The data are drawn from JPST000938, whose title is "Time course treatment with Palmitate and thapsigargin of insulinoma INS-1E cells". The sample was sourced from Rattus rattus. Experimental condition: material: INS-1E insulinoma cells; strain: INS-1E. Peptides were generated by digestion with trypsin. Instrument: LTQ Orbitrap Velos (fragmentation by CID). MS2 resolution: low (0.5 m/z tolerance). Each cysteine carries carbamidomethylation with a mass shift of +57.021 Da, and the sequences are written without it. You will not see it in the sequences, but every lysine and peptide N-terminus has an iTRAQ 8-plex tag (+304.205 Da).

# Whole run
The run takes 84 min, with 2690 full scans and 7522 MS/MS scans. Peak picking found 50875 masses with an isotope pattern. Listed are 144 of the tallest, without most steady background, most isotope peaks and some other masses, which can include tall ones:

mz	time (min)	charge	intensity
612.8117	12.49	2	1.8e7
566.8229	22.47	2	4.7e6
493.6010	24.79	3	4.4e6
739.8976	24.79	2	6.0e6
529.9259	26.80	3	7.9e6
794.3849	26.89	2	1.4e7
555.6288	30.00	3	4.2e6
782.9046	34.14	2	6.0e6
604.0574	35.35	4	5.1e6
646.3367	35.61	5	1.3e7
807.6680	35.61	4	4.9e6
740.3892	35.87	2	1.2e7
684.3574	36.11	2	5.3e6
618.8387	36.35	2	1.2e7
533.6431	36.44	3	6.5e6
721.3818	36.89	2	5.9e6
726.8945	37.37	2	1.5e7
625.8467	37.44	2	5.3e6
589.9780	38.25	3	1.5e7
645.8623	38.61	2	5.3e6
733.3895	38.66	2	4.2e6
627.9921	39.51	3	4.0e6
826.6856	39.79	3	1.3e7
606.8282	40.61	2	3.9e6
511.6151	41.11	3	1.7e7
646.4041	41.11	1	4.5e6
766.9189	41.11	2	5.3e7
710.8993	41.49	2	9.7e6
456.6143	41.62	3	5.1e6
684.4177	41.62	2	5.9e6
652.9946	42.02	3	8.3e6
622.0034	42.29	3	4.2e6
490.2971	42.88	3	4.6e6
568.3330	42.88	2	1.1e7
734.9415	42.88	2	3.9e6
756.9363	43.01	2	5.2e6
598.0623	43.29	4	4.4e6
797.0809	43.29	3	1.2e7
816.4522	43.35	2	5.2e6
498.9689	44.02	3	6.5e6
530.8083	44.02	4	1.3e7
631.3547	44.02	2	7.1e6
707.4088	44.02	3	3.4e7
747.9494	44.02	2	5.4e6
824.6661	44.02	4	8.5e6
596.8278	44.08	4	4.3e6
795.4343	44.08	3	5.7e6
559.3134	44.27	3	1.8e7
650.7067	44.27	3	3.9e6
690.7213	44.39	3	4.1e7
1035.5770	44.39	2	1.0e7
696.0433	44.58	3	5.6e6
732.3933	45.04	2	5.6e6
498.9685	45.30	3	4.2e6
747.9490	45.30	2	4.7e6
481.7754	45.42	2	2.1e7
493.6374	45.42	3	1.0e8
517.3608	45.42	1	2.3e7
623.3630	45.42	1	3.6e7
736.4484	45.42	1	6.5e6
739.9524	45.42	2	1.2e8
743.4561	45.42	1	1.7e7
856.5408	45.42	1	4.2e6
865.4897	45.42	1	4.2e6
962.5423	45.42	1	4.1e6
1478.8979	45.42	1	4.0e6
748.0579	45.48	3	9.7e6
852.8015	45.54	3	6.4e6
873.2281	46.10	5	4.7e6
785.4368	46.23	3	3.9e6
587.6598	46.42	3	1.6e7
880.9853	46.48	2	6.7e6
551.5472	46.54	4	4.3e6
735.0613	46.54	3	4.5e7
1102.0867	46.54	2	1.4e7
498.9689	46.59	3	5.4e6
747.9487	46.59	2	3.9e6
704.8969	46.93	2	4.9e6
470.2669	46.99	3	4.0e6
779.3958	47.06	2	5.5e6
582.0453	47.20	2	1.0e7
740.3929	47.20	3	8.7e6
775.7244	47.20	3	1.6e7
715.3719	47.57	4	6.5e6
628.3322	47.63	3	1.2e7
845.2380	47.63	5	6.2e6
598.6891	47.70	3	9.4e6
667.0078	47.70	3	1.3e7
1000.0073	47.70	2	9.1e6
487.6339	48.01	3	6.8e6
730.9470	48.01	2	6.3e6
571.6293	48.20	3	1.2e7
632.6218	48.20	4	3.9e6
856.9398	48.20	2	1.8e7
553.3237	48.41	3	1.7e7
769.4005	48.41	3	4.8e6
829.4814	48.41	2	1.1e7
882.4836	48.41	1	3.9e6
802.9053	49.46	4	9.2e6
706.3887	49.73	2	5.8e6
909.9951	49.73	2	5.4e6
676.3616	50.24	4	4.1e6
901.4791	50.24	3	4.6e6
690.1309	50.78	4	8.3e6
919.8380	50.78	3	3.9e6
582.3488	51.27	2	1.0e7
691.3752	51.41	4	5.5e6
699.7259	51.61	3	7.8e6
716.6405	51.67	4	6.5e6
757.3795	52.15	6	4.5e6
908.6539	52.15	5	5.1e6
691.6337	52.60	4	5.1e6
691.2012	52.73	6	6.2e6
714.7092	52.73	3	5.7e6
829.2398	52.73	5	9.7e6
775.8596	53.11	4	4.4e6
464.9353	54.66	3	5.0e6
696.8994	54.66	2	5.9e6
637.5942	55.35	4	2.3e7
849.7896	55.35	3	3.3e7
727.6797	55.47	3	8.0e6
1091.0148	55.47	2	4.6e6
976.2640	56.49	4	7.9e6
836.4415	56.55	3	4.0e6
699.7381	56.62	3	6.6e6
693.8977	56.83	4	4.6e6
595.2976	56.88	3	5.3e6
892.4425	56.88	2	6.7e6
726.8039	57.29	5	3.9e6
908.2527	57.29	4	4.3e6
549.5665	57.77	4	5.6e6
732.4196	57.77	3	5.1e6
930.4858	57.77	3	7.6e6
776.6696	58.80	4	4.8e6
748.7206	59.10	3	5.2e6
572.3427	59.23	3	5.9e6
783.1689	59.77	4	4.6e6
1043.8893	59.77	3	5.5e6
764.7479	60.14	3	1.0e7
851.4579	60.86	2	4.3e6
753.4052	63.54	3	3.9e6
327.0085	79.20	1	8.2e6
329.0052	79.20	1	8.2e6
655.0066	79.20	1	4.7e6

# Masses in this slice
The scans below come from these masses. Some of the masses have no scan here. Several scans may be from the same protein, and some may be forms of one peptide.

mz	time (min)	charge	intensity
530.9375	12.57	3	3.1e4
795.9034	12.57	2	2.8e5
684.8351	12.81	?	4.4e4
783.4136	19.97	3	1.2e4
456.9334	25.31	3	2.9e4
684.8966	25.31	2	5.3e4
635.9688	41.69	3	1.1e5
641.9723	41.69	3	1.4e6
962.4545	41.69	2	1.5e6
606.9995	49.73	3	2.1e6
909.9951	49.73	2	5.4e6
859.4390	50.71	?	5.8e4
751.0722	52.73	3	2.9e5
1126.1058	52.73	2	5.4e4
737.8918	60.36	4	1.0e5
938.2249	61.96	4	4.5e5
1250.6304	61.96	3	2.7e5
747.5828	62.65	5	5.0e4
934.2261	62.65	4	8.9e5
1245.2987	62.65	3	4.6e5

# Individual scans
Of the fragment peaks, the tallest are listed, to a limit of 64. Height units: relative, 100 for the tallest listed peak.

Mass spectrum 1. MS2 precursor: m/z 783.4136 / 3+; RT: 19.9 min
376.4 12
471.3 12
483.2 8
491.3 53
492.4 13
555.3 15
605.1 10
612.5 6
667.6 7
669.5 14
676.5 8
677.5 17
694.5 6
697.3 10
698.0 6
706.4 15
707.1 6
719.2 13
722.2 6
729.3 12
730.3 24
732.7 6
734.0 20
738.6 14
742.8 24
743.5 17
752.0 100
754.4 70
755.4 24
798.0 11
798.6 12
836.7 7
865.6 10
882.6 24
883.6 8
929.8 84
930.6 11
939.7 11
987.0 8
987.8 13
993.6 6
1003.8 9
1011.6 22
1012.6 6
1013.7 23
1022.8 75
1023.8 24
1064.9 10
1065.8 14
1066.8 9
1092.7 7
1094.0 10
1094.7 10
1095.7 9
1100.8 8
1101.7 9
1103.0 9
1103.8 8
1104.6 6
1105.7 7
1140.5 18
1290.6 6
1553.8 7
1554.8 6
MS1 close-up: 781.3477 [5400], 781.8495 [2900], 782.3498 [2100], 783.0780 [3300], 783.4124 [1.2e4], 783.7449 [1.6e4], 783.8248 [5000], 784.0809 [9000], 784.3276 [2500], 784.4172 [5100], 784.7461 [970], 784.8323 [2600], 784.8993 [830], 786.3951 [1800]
Fragment ions:
376.4 b1
471.3 y4
491.3 b2
492.4 b2 M+1
555.3 b5 2+
605.1 b6 2+
669.5 b7 2+
677.5 b4
734.0 b8 2+
754.4 y7
755.4 y7 M+1
798.0 b9 2+
836.7 y12 2+
882.6 y8
883.6 y8 M+1
929.8 y14 2+
939.7 b12 2+
987.0 y15 2+
993.6 y9-H2O
1003.8 b13 2+
1011.6 y9
1012.6 y9 M+1
1092.7 b5-NH3
1140.5 y10
Best hit: ADGEKVEEQPGEQAPR (very strong, 99%)
Protein: Hepatoma-derived growth factor-related protein 2 (Hdgfl2, Q925G1, Rattus norvegicus)

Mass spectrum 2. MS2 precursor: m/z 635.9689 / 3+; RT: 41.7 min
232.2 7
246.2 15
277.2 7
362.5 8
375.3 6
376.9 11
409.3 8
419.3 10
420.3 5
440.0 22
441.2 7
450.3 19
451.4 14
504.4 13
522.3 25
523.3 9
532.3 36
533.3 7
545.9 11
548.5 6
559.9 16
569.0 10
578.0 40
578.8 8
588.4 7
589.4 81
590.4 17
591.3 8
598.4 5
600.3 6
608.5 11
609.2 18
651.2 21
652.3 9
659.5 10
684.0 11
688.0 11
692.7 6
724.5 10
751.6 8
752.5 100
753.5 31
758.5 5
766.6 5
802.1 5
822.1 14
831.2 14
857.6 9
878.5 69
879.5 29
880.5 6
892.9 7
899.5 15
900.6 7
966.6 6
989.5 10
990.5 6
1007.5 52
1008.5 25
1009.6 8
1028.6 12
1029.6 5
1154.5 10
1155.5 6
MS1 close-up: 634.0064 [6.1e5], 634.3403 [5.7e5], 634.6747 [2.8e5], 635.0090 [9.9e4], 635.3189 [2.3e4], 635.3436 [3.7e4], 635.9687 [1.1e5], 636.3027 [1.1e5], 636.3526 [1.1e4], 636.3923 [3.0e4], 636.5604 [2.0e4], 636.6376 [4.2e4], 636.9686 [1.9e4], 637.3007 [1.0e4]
Fragment ions:
246.2 y2
375.3 y3
376.9 b5 2+
419.3 b2
440.0 y8 2+
504.4 a3 or y9 2+
522.3 y4
523.3 y4 M+1
532.3 b3
533.3 b3 M+1
569.0 y10-H2O 2+
578.0 y10 2+
589.4 b4
590.4 b4 M+1
651.2 y5
652.3 y5 M+1
659.5 y11 2+
684.0 b11-H2O 2+
688.0 y12 2+
724.5 a5
752.5 b5
753.5 b5 M+1
766.6 b12 2+
822.1 b13-H2O 2+
831.2 b13 2+
857.6 b14-H2O 2+
878.5 y8
879.5 y8 M+1
899.5 b6
900.6 b6 M+1
989.5 y9-H2O
1007.5 y9
1008.5 y9 M+1
1028.6 b7
1029.6 b7 M+1
1154.5 y10
1155.5 y10 M+1
Best hit: GGLGYM[+15.9949]EGT[-18.0106]SEFEAR (weak, 50%); or GGLGYM[+15.9949]EGTS[-18.0106]EFEAR (very weak, 35%); or anything else (very weak, 15%)
The fragments leave the site open.
Protein: Tyrosine-protein kinase BAZ1B (Baz1b, A6J0E2, Rattus norvegicus)

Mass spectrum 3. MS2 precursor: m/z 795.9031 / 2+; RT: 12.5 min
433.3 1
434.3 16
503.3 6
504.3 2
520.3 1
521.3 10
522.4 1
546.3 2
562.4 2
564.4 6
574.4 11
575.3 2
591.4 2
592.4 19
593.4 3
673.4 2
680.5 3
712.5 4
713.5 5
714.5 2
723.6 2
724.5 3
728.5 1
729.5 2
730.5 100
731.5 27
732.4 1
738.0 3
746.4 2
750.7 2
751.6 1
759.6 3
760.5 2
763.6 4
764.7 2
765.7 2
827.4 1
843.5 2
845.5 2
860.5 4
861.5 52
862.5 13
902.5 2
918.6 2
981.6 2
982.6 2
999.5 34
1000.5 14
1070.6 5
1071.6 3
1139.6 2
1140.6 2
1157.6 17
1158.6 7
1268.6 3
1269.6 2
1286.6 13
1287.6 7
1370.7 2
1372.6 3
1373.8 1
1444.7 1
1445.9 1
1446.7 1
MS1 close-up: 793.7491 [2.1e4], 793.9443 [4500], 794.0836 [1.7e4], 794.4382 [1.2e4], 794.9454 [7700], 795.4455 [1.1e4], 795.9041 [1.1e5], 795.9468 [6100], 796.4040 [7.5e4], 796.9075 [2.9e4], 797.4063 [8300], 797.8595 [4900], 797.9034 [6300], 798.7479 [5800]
Fragment ions:
434.3 b1
503.3 b2-H2O
504.3 b2-H2O M+1
521.3 b2
522.4 b2 M+1
564.4 a3
574.4 b3-H2O
575.3 b3-H2O M+1
592.4 b3
593.4 b3 M+1
673.4 y6
712.5 y7-H2O
713.5 y7-NH3
714.5 y7-NH3 M+1
730.5 y7
731.5 y7 M+1
843.5 b6-H2O
861.5 b6
862.5 b6 M+1
982.6 y10-NH3
999.5 y10
1000.5 y10 M+1
1070.6 y11
1071.6 y11 M+1
1139.6 y12-H2O
1157.6 y12
1158.6 y12 M+1
Best hit: ESAPGDGPSTVNR (very strong, 99%)
Protein: Ubiquitin-associated protein 2 (Ubap2, A0A0G2JYI7, Rattus norvegicus)

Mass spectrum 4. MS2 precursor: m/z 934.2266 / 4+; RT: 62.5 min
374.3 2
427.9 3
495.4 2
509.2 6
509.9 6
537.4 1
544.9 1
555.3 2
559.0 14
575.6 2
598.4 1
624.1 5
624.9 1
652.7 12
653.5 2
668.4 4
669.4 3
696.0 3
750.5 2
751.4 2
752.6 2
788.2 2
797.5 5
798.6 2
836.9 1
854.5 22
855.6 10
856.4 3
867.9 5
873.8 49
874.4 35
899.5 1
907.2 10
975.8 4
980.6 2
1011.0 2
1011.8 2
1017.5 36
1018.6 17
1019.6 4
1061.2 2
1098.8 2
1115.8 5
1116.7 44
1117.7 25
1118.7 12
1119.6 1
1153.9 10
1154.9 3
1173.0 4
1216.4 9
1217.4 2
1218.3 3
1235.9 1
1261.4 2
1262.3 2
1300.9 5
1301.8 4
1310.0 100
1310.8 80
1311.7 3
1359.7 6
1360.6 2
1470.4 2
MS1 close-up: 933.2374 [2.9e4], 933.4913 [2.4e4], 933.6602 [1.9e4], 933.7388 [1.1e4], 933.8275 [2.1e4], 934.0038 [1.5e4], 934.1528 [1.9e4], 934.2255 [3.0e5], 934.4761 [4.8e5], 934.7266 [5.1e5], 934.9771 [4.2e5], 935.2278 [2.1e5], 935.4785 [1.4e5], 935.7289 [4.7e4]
Fragment ions:
559.0 b7 2+
624.1 y11 2+
652.7 y12 2+
668.4 b3
696.0 y13 2+
750.5 b11 2+
797.5 b4
798.6 b4 M+1
854.5 b5
855.6 b5 M+1
873.8 y25 3+
975.8 y18 2+
1017.5 b6
1018.6 b6 M+1
1116.7 b7
1117.7 b7 M+1
1153.9 y22 2+
1216.4 b20 2+
1310.0 y25 2+
Best hit: SYIEGYVPSQADVAVFEAISGPPPADLCHALR (very strong, 99%)
Protein: Elongation factor 1-beta (Eef1b2, A6IPG1, Rattus norvegicus)

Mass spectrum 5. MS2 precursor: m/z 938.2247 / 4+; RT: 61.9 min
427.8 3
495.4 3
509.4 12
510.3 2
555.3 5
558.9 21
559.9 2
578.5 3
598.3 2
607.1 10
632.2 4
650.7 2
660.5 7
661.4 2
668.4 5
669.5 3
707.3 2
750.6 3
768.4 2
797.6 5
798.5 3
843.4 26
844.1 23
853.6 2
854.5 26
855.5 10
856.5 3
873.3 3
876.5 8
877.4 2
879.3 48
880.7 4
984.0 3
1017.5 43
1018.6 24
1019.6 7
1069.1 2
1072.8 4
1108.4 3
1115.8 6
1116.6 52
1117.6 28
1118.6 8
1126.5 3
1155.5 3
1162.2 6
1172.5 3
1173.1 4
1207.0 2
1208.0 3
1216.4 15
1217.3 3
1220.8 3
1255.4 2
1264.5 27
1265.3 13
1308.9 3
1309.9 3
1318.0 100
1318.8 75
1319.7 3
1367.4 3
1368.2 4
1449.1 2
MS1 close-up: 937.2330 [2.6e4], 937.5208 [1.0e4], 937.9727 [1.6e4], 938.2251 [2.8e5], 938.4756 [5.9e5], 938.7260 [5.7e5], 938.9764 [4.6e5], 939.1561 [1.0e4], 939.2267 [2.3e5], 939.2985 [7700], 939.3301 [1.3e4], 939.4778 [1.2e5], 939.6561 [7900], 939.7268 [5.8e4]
Fragment ions:
495.4 y4-NH3
509.4 b6 2+
555.3 b2
558.9 b7 2+
660.5 y12 2+
668.4 b3
854.5 b5
855.5 b5 M+1
1017.5 b6
1018.6 b6 M+1
1116.6 b7
1117.6 b7 M+1
1216.4 b20 2+
1318.0 y25 2+
1367.4 y26 2+
Best hit: SYIEGYVPSQADVAVFEAISGPPPADLCH[+15.9949]ALR (very weak, 20%); or SYIEGYVPSQADVAVFEAISGP[+15.9949]PPADLCHALR (very weak, 5%); or SYIEGYVPSQADVAVFEAISGPP[+15.9949]PADLCHALR (very weak, 5%); or SYIEGYVPSQADVAVFEAISGPPP[+15.9949]ADLCHALR (very weak, 5%); or anything else (moderate, 65%)
The fragments leave the site open.
Protein: Elongation factor 1-beta (Eef1b2, A6IPG1, Rattus norvegicus), if the peptide is right

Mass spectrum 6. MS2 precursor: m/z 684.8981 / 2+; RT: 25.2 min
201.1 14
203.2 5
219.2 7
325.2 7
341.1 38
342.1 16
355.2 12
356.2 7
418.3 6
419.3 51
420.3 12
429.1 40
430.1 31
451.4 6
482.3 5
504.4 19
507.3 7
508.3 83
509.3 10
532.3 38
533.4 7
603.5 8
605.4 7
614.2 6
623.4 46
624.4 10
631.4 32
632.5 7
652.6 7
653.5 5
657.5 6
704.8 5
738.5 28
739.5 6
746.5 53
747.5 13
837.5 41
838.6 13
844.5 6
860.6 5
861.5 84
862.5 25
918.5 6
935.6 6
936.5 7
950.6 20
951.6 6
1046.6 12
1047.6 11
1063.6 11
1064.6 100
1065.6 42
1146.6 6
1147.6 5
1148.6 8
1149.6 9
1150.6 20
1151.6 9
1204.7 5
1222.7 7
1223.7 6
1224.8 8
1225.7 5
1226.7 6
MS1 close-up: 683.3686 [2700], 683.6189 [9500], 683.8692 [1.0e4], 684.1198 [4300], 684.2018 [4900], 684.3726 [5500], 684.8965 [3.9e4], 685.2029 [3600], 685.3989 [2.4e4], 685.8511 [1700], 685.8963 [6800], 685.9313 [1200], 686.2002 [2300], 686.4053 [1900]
Fragment ions:
419.3 b1
420.3 b1 M+1
451.4 y1
504.4 a2
508.3 y2
509.3 y2 M+1
532.3 b2
533.4 b2 M+1
603.5 a3
605.4 y3-H2O
623.4 y3
624.4 y3 M+1
631.4 b3
632.5 b3 M+1
738.5 y4
739.5 y4 M+1
746.5 b4
747.5 b4 M+1
837.5 y5
838.6 y5 M+1
844.5 b5-NH3
861.5 b5
862.5 b5 M+1
918.5 b6
950.6 y6
951.6 y6 M+1
Best hit: NIVDDGK (very strong, 99%)
Protein: tRNA (adenine(58)-N(1))-methyltransferase non-catalytic subunit TRM6 (Trmt6, A6HQH3, Rattus norvegicus)

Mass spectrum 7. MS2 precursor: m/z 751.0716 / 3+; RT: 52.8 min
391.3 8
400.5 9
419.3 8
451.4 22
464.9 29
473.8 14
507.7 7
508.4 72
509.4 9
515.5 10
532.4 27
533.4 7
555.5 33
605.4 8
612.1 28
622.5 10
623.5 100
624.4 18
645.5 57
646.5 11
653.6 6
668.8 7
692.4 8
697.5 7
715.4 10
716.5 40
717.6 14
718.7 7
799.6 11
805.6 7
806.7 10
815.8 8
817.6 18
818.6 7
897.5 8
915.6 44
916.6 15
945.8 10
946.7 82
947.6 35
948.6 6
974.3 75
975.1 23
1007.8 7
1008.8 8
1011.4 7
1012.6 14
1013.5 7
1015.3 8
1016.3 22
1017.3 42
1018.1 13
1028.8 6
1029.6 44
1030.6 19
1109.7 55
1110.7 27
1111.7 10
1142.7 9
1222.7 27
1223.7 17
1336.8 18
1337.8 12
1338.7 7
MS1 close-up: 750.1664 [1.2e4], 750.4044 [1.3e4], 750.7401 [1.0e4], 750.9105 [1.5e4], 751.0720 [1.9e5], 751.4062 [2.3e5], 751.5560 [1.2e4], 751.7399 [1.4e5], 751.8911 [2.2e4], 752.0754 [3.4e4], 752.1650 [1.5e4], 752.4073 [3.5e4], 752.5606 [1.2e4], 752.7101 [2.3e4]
Fragment ions:
391.3 a1
419.3 b1
451.4 y1
473.8 b6 2+
508.4 y2
509.4 y2 M+1
532.4 b2
533.4 b2 M+1
555.5 b7 2+
605.4 y3-H2O
612.1 b8 2+
623.5 y3
624.4 y3 M+1
645.5 b3
646.5 b3 M+1
653.6 y8 2+
668.8 b9 2+
716.5 b4
717.6 b4 M+1
799.6 b5-H2O
817.6 b5
818.6 b5 M+1
897.5 y5-H2O
915.6 y5
916.6 y5 M+1
946.7 b6
947.6 b6 M+1
1012.6 y6-NH3
1013.5 y6-NH3 M+1
1029.6 y6
1030.6 y6 M+1
1109.7 b7
1110.7 b7 M+1
1142.7 y7
1222.7 b8
1223.7 b8 M+1
1336.8 b9
1337.8 b9 M+1
Best hit: NLIATEYLNYEDGK (very strong, 99%)
Protein: Methionine--tRNA ligase, cytoplasmic (Mars1, D3Z941, Rattus norvegicus)

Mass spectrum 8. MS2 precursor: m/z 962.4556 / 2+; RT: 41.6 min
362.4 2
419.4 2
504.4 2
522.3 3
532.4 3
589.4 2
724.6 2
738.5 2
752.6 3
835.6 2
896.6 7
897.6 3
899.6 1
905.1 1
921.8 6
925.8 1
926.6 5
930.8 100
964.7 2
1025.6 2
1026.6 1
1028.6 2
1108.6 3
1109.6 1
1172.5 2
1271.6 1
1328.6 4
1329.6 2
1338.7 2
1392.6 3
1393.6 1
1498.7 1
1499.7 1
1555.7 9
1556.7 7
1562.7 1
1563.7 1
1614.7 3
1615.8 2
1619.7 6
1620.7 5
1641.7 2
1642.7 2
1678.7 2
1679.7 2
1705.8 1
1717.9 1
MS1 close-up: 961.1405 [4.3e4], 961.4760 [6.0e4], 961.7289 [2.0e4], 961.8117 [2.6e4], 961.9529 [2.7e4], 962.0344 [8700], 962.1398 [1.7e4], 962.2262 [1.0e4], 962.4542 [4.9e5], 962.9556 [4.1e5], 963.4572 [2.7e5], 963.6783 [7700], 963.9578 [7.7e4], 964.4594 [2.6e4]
Fragment ions:
362.4 b1
419.4 b2
522.3 y4
532.4 b3
589.4 b4
724.6 a5
752.6 b5
896.6 y8
897.6 y8 M+1
899.6 b6
1025.6 y9
1026.6 y9 M+1
1028.6 b7
1392.6 y12
1393.6 y12 M+1
Best hit: GGLGYM[+15.9949]EGTSEFEAR (strong, 90%)
Protein: Tyrosine-protein kinase BAZ1B (Baz1b, A6J0E2, Rattus norvegicus)

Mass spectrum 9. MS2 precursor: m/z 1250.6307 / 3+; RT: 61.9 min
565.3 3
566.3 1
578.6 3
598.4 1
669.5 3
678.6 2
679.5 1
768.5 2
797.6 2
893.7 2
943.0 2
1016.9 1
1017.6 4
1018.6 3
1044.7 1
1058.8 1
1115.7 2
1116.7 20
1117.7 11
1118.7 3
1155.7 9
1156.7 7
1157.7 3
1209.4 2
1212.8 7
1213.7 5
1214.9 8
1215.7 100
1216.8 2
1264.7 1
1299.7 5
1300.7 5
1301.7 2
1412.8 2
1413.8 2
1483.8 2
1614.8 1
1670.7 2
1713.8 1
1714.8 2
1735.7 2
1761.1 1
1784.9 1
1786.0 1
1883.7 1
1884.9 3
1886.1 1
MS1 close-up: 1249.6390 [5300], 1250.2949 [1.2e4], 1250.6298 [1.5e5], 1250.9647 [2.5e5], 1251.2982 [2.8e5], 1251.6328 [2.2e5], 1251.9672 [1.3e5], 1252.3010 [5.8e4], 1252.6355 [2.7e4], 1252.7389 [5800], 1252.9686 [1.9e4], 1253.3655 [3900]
Fragment ions:
1017.6 b6
1018.6 b6 M+1
1116.7 b7
1117.7 b7 M+1
1215.7 b20 2+
1300.7 b9
Best hit: SYIEGYVPSQADVAVFEAISGPPPADLCH[+15.9949]ALR (very weak, 10%); or SYIEGYVPSQADVAVFEAISGP[+15.9949]PPADLCHALR (very weak, 10%); or SYIEGYVPSQADVAVFEAISGPP[+15.9949]PADLCHALR (very weak, 10%); or SYIEGYVPSQADVAVFEAISGPPP[+15.9949]ADLCHALR (very weak, 10%); or anything else (weak, 60%)
The fragments leave the site open.
Protein: Elongation factor 1-beta (Eef1b2, A6IPG1, Rattus norvegicus), if the peptide is right

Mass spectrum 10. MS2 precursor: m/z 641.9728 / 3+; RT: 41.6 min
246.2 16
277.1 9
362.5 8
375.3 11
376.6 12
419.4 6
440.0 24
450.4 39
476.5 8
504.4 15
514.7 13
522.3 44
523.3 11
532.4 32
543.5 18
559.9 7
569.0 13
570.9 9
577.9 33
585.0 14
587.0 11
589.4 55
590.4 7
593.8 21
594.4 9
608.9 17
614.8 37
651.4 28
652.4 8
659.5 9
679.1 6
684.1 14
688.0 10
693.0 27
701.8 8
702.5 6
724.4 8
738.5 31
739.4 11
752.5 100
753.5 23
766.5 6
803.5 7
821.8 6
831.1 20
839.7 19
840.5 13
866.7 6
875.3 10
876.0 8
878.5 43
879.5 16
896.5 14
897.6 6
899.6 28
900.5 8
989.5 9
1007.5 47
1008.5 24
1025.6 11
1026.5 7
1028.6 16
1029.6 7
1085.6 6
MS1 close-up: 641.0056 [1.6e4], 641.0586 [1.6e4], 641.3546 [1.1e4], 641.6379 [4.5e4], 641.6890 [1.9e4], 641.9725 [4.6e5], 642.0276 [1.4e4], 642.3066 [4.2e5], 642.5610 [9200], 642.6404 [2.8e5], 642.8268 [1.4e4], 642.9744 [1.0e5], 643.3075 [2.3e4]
Same neutral mass as scan 8, at another charge and at about the same time. Recurring here: that scan's b3, b4, b5, b6, b7, y4, y8 and y9.
Fragment ions:
246.2 y2
362.5 b1
375.3 y3
419.4 b2
440.0 y8-H2O 2+
450.4 b6 2+
522.3 y4
523.3 y4 M+1
532.4 b3
543.5 b8 2+
577.9 y10-H2O 2+
585.0 b9-H2O 2+
587.0 y10 2+
589.4 b4
590.4 b4 M+1
593.8 b9 2+
651.4 y5
652.4 y5 M+1
659.5 y11-H2O 2+
688.0 y12-H2O 2+
693.0 b11-H2O 2+
701.8 b11 2+
738.5 y6
739.4 y6 M+1
752.5 b5
766.5 b12-H2O 2+
831.1 b13-H2O 2+
866.7 b14-H2O 2+
875.3 b14 2+
896.5 y8
897.6 y8 M+1
899.6 b6
900.5 b6 M+1
1025.6 y9
1026.5 y9 M+1
1028.6 b7
1029.6 b7 M+1
1085.6 b8
Best hit: GGLGYM[+15.9949]EGTSEFEAR (very strong, 99%)
Protein: Tyrosine-protein kinase BAZ1B (Baz1b, A6J0E2, Rattus norvegicus)

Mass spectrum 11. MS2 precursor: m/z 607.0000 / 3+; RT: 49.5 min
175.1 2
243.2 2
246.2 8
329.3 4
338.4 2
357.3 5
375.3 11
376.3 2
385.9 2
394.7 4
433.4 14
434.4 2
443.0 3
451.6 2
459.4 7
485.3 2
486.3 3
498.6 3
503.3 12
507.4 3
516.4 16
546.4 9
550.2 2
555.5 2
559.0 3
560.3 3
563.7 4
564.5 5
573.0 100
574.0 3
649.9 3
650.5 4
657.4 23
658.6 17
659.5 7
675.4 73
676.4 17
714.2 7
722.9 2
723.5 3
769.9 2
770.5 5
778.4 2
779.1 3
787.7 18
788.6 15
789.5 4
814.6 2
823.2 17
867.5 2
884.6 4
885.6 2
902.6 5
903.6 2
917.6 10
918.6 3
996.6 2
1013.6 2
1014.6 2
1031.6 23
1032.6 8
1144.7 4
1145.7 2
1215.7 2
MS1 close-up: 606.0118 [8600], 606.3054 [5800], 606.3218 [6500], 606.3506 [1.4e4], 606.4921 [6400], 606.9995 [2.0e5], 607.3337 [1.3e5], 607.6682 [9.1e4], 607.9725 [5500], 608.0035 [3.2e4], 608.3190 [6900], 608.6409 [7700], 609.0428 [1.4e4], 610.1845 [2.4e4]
Fragment ions:
175.1 y1
246.2 y2
357.3 y3-H2O
375.3 y3
376.3 y3 M+1
433.4 b1
434.4 b1 M+1
485.3 y4-H2O
486.3 y4-NH3
503.3 y4
516.4 y9 2+ or b6 2+
546.4 b2
573.0 y10 2+ or b7 2+
649.9 b9-H2O 2+
657.4 b3-H2O or y6-H2O
675.4 y6 or b3
787.7 b11 2+
823.2 b12 2+
884.6 y8-H2O
885.6 y8-H2O M+1
902.6 y8
903.6 y8 M+1
917.6 b5
918.6 b5 M+1
1031.6 y9 or b6
1215.7 b8
Best hit: QLELENLATQEAR (very strong, 99%)
Protein: Tyrosine-protein phosphatase non-receptor type 1 (Ptpn1, P20417, Rattus norvegicus)

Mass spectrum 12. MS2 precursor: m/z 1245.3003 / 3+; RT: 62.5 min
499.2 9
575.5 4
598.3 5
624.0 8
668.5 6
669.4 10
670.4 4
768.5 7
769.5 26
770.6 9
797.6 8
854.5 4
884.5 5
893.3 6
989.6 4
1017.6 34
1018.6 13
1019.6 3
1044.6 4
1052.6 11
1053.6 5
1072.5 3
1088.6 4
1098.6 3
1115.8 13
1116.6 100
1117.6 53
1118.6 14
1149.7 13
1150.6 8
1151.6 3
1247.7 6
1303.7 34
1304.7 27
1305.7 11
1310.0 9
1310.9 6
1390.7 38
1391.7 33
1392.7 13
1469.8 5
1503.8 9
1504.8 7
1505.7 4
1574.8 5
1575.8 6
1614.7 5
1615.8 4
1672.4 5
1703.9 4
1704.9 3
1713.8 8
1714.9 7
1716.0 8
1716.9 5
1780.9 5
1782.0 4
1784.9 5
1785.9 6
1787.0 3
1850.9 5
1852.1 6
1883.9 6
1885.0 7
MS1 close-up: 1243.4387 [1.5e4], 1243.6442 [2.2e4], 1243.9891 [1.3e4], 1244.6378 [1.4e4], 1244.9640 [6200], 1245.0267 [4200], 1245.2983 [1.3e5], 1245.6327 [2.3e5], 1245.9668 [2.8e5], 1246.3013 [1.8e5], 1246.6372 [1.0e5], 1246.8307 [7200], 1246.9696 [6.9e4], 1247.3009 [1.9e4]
Same neutral mass as scan 4, in a different charge state and at about the same time. The peaks in common include that scan's b3, b4, b5, b6, b7, y11 2+ and y25 2+.
Fragment ions:
575.5 y10 2+
624.0 y11 2+
668.5 b3
769.5 y6
770.6 y6 M+1
797.6 b4
854.5 b5
884.5 y7
989.6 a6
1017.6 b6
1018.6 b6 M+1
1052.6 y9
1053.6 y9 M+1
1088.6 a7
1098.6 b7-H2O
1115.8 b18 2+
1116.6 b7
1117.6 b7 M+1
1149.7 y10
1150.6 y10 M+1
1303.7 y12
1304.7 y12 M+1
1310.0 y25 2+
1390.7 y13
1391.7 y13 M+1
1503.8 y14
1504.8 y14 M+1
1574.8 y15
1614.7 b12
1615.8 b12 M+1
1703.9 y16
1704.9 y16 M+1
1713.8 b13
1784.9 b14
1785.9 b14 M+1
1850.9 y17
1852.1 y17 M+1
1883.9 b15
1885.0 b15 M+1
Best hit: SYIEGYVPSQADVAVFEAISGPPPADLCHALR (very strong, 99%)
Protein: Elongation factor 1-beta (Eef1b2, A6IPG1, Rattus norvegicus)

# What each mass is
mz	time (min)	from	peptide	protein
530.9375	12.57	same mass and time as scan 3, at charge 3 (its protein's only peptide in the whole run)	ESAPGDGPSTVNR	Ubap2 (rests on one peptide)
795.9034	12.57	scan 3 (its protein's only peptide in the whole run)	ESAPGDGPSTVNR	Ubap2 (rests on one peptide)
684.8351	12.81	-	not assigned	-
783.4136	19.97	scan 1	ADGEKVEEQPGEQAPR	Hdgfl2
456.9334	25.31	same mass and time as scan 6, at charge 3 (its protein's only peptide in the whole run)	NIVDDGK	Trmt6 (rests on one peptide)
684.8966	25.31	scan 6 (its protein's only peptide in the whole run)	NIVDDGK	Trmt6 (rests on one peptide)
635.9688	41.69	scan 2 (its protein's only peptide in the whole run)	GGLGYM[+15.9949]EGT[-18.0106]SEFEAR (site uncertain)	Baz1b (rests on one peptide)
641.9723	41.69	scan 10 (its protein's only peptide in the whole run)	GGLGYM[+15.9949]EGTSEFEAR	Baz1b (rests on one peptide)
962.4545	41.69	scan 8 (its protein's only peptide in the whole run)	GGLGYM[+15.9949]EGTSEFEAR	Baz1b (rests on one peptide)
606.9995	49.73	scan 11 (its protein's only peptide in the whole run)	QLELENLATQEAR	Ptpn1 (rests on one peptide)
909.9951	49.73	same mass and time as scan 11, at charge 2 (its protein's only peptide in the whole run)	QLELENLATQEAR	Ptpn1 (rests on one peptide)
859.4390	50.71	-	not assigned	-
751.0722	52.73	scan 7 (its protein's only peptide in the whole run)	NLIATEYLNYEDGK	Mars1 (rests on one peptide)
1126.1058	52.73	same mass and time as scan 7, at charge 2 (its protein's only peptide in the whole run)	NLIATEYLNYEDGK	Mars1 (rests on one peptide)
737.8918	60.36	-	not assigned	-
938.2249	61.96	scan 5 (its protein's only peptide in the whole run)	SYIEGYVPSQADVAVFEAISGPPPADLCH[+15.9949]ALR (only a guess)	Eef1b2, if the peptide is right (rests on one peptide)
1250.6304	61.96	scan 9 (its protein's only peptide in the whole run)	SYIEGYVPSQADVAVFEAISGPPPADLCH[+15.9949]ALR (only a guess)	Eef1b2, if the peptide is right (rests on one peptide)
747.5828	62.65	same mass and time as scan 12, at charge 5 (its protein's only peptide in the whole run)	SYIEGYVPSQADVAVFEAISGPPPADLCHALR	Eef1b2 (rests on one peptide)
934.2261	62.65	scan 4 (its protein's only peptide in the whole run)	SYIEGYVPSQADVAVFEAISGPPPADLCHALR	Eef1b2 (rests on one peptide)
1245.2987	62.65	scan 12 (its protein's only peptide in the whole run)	SYIEGYVPSQADVAVFEAISGPPPADLCHALR	Eef1b2 (rests on one peptide)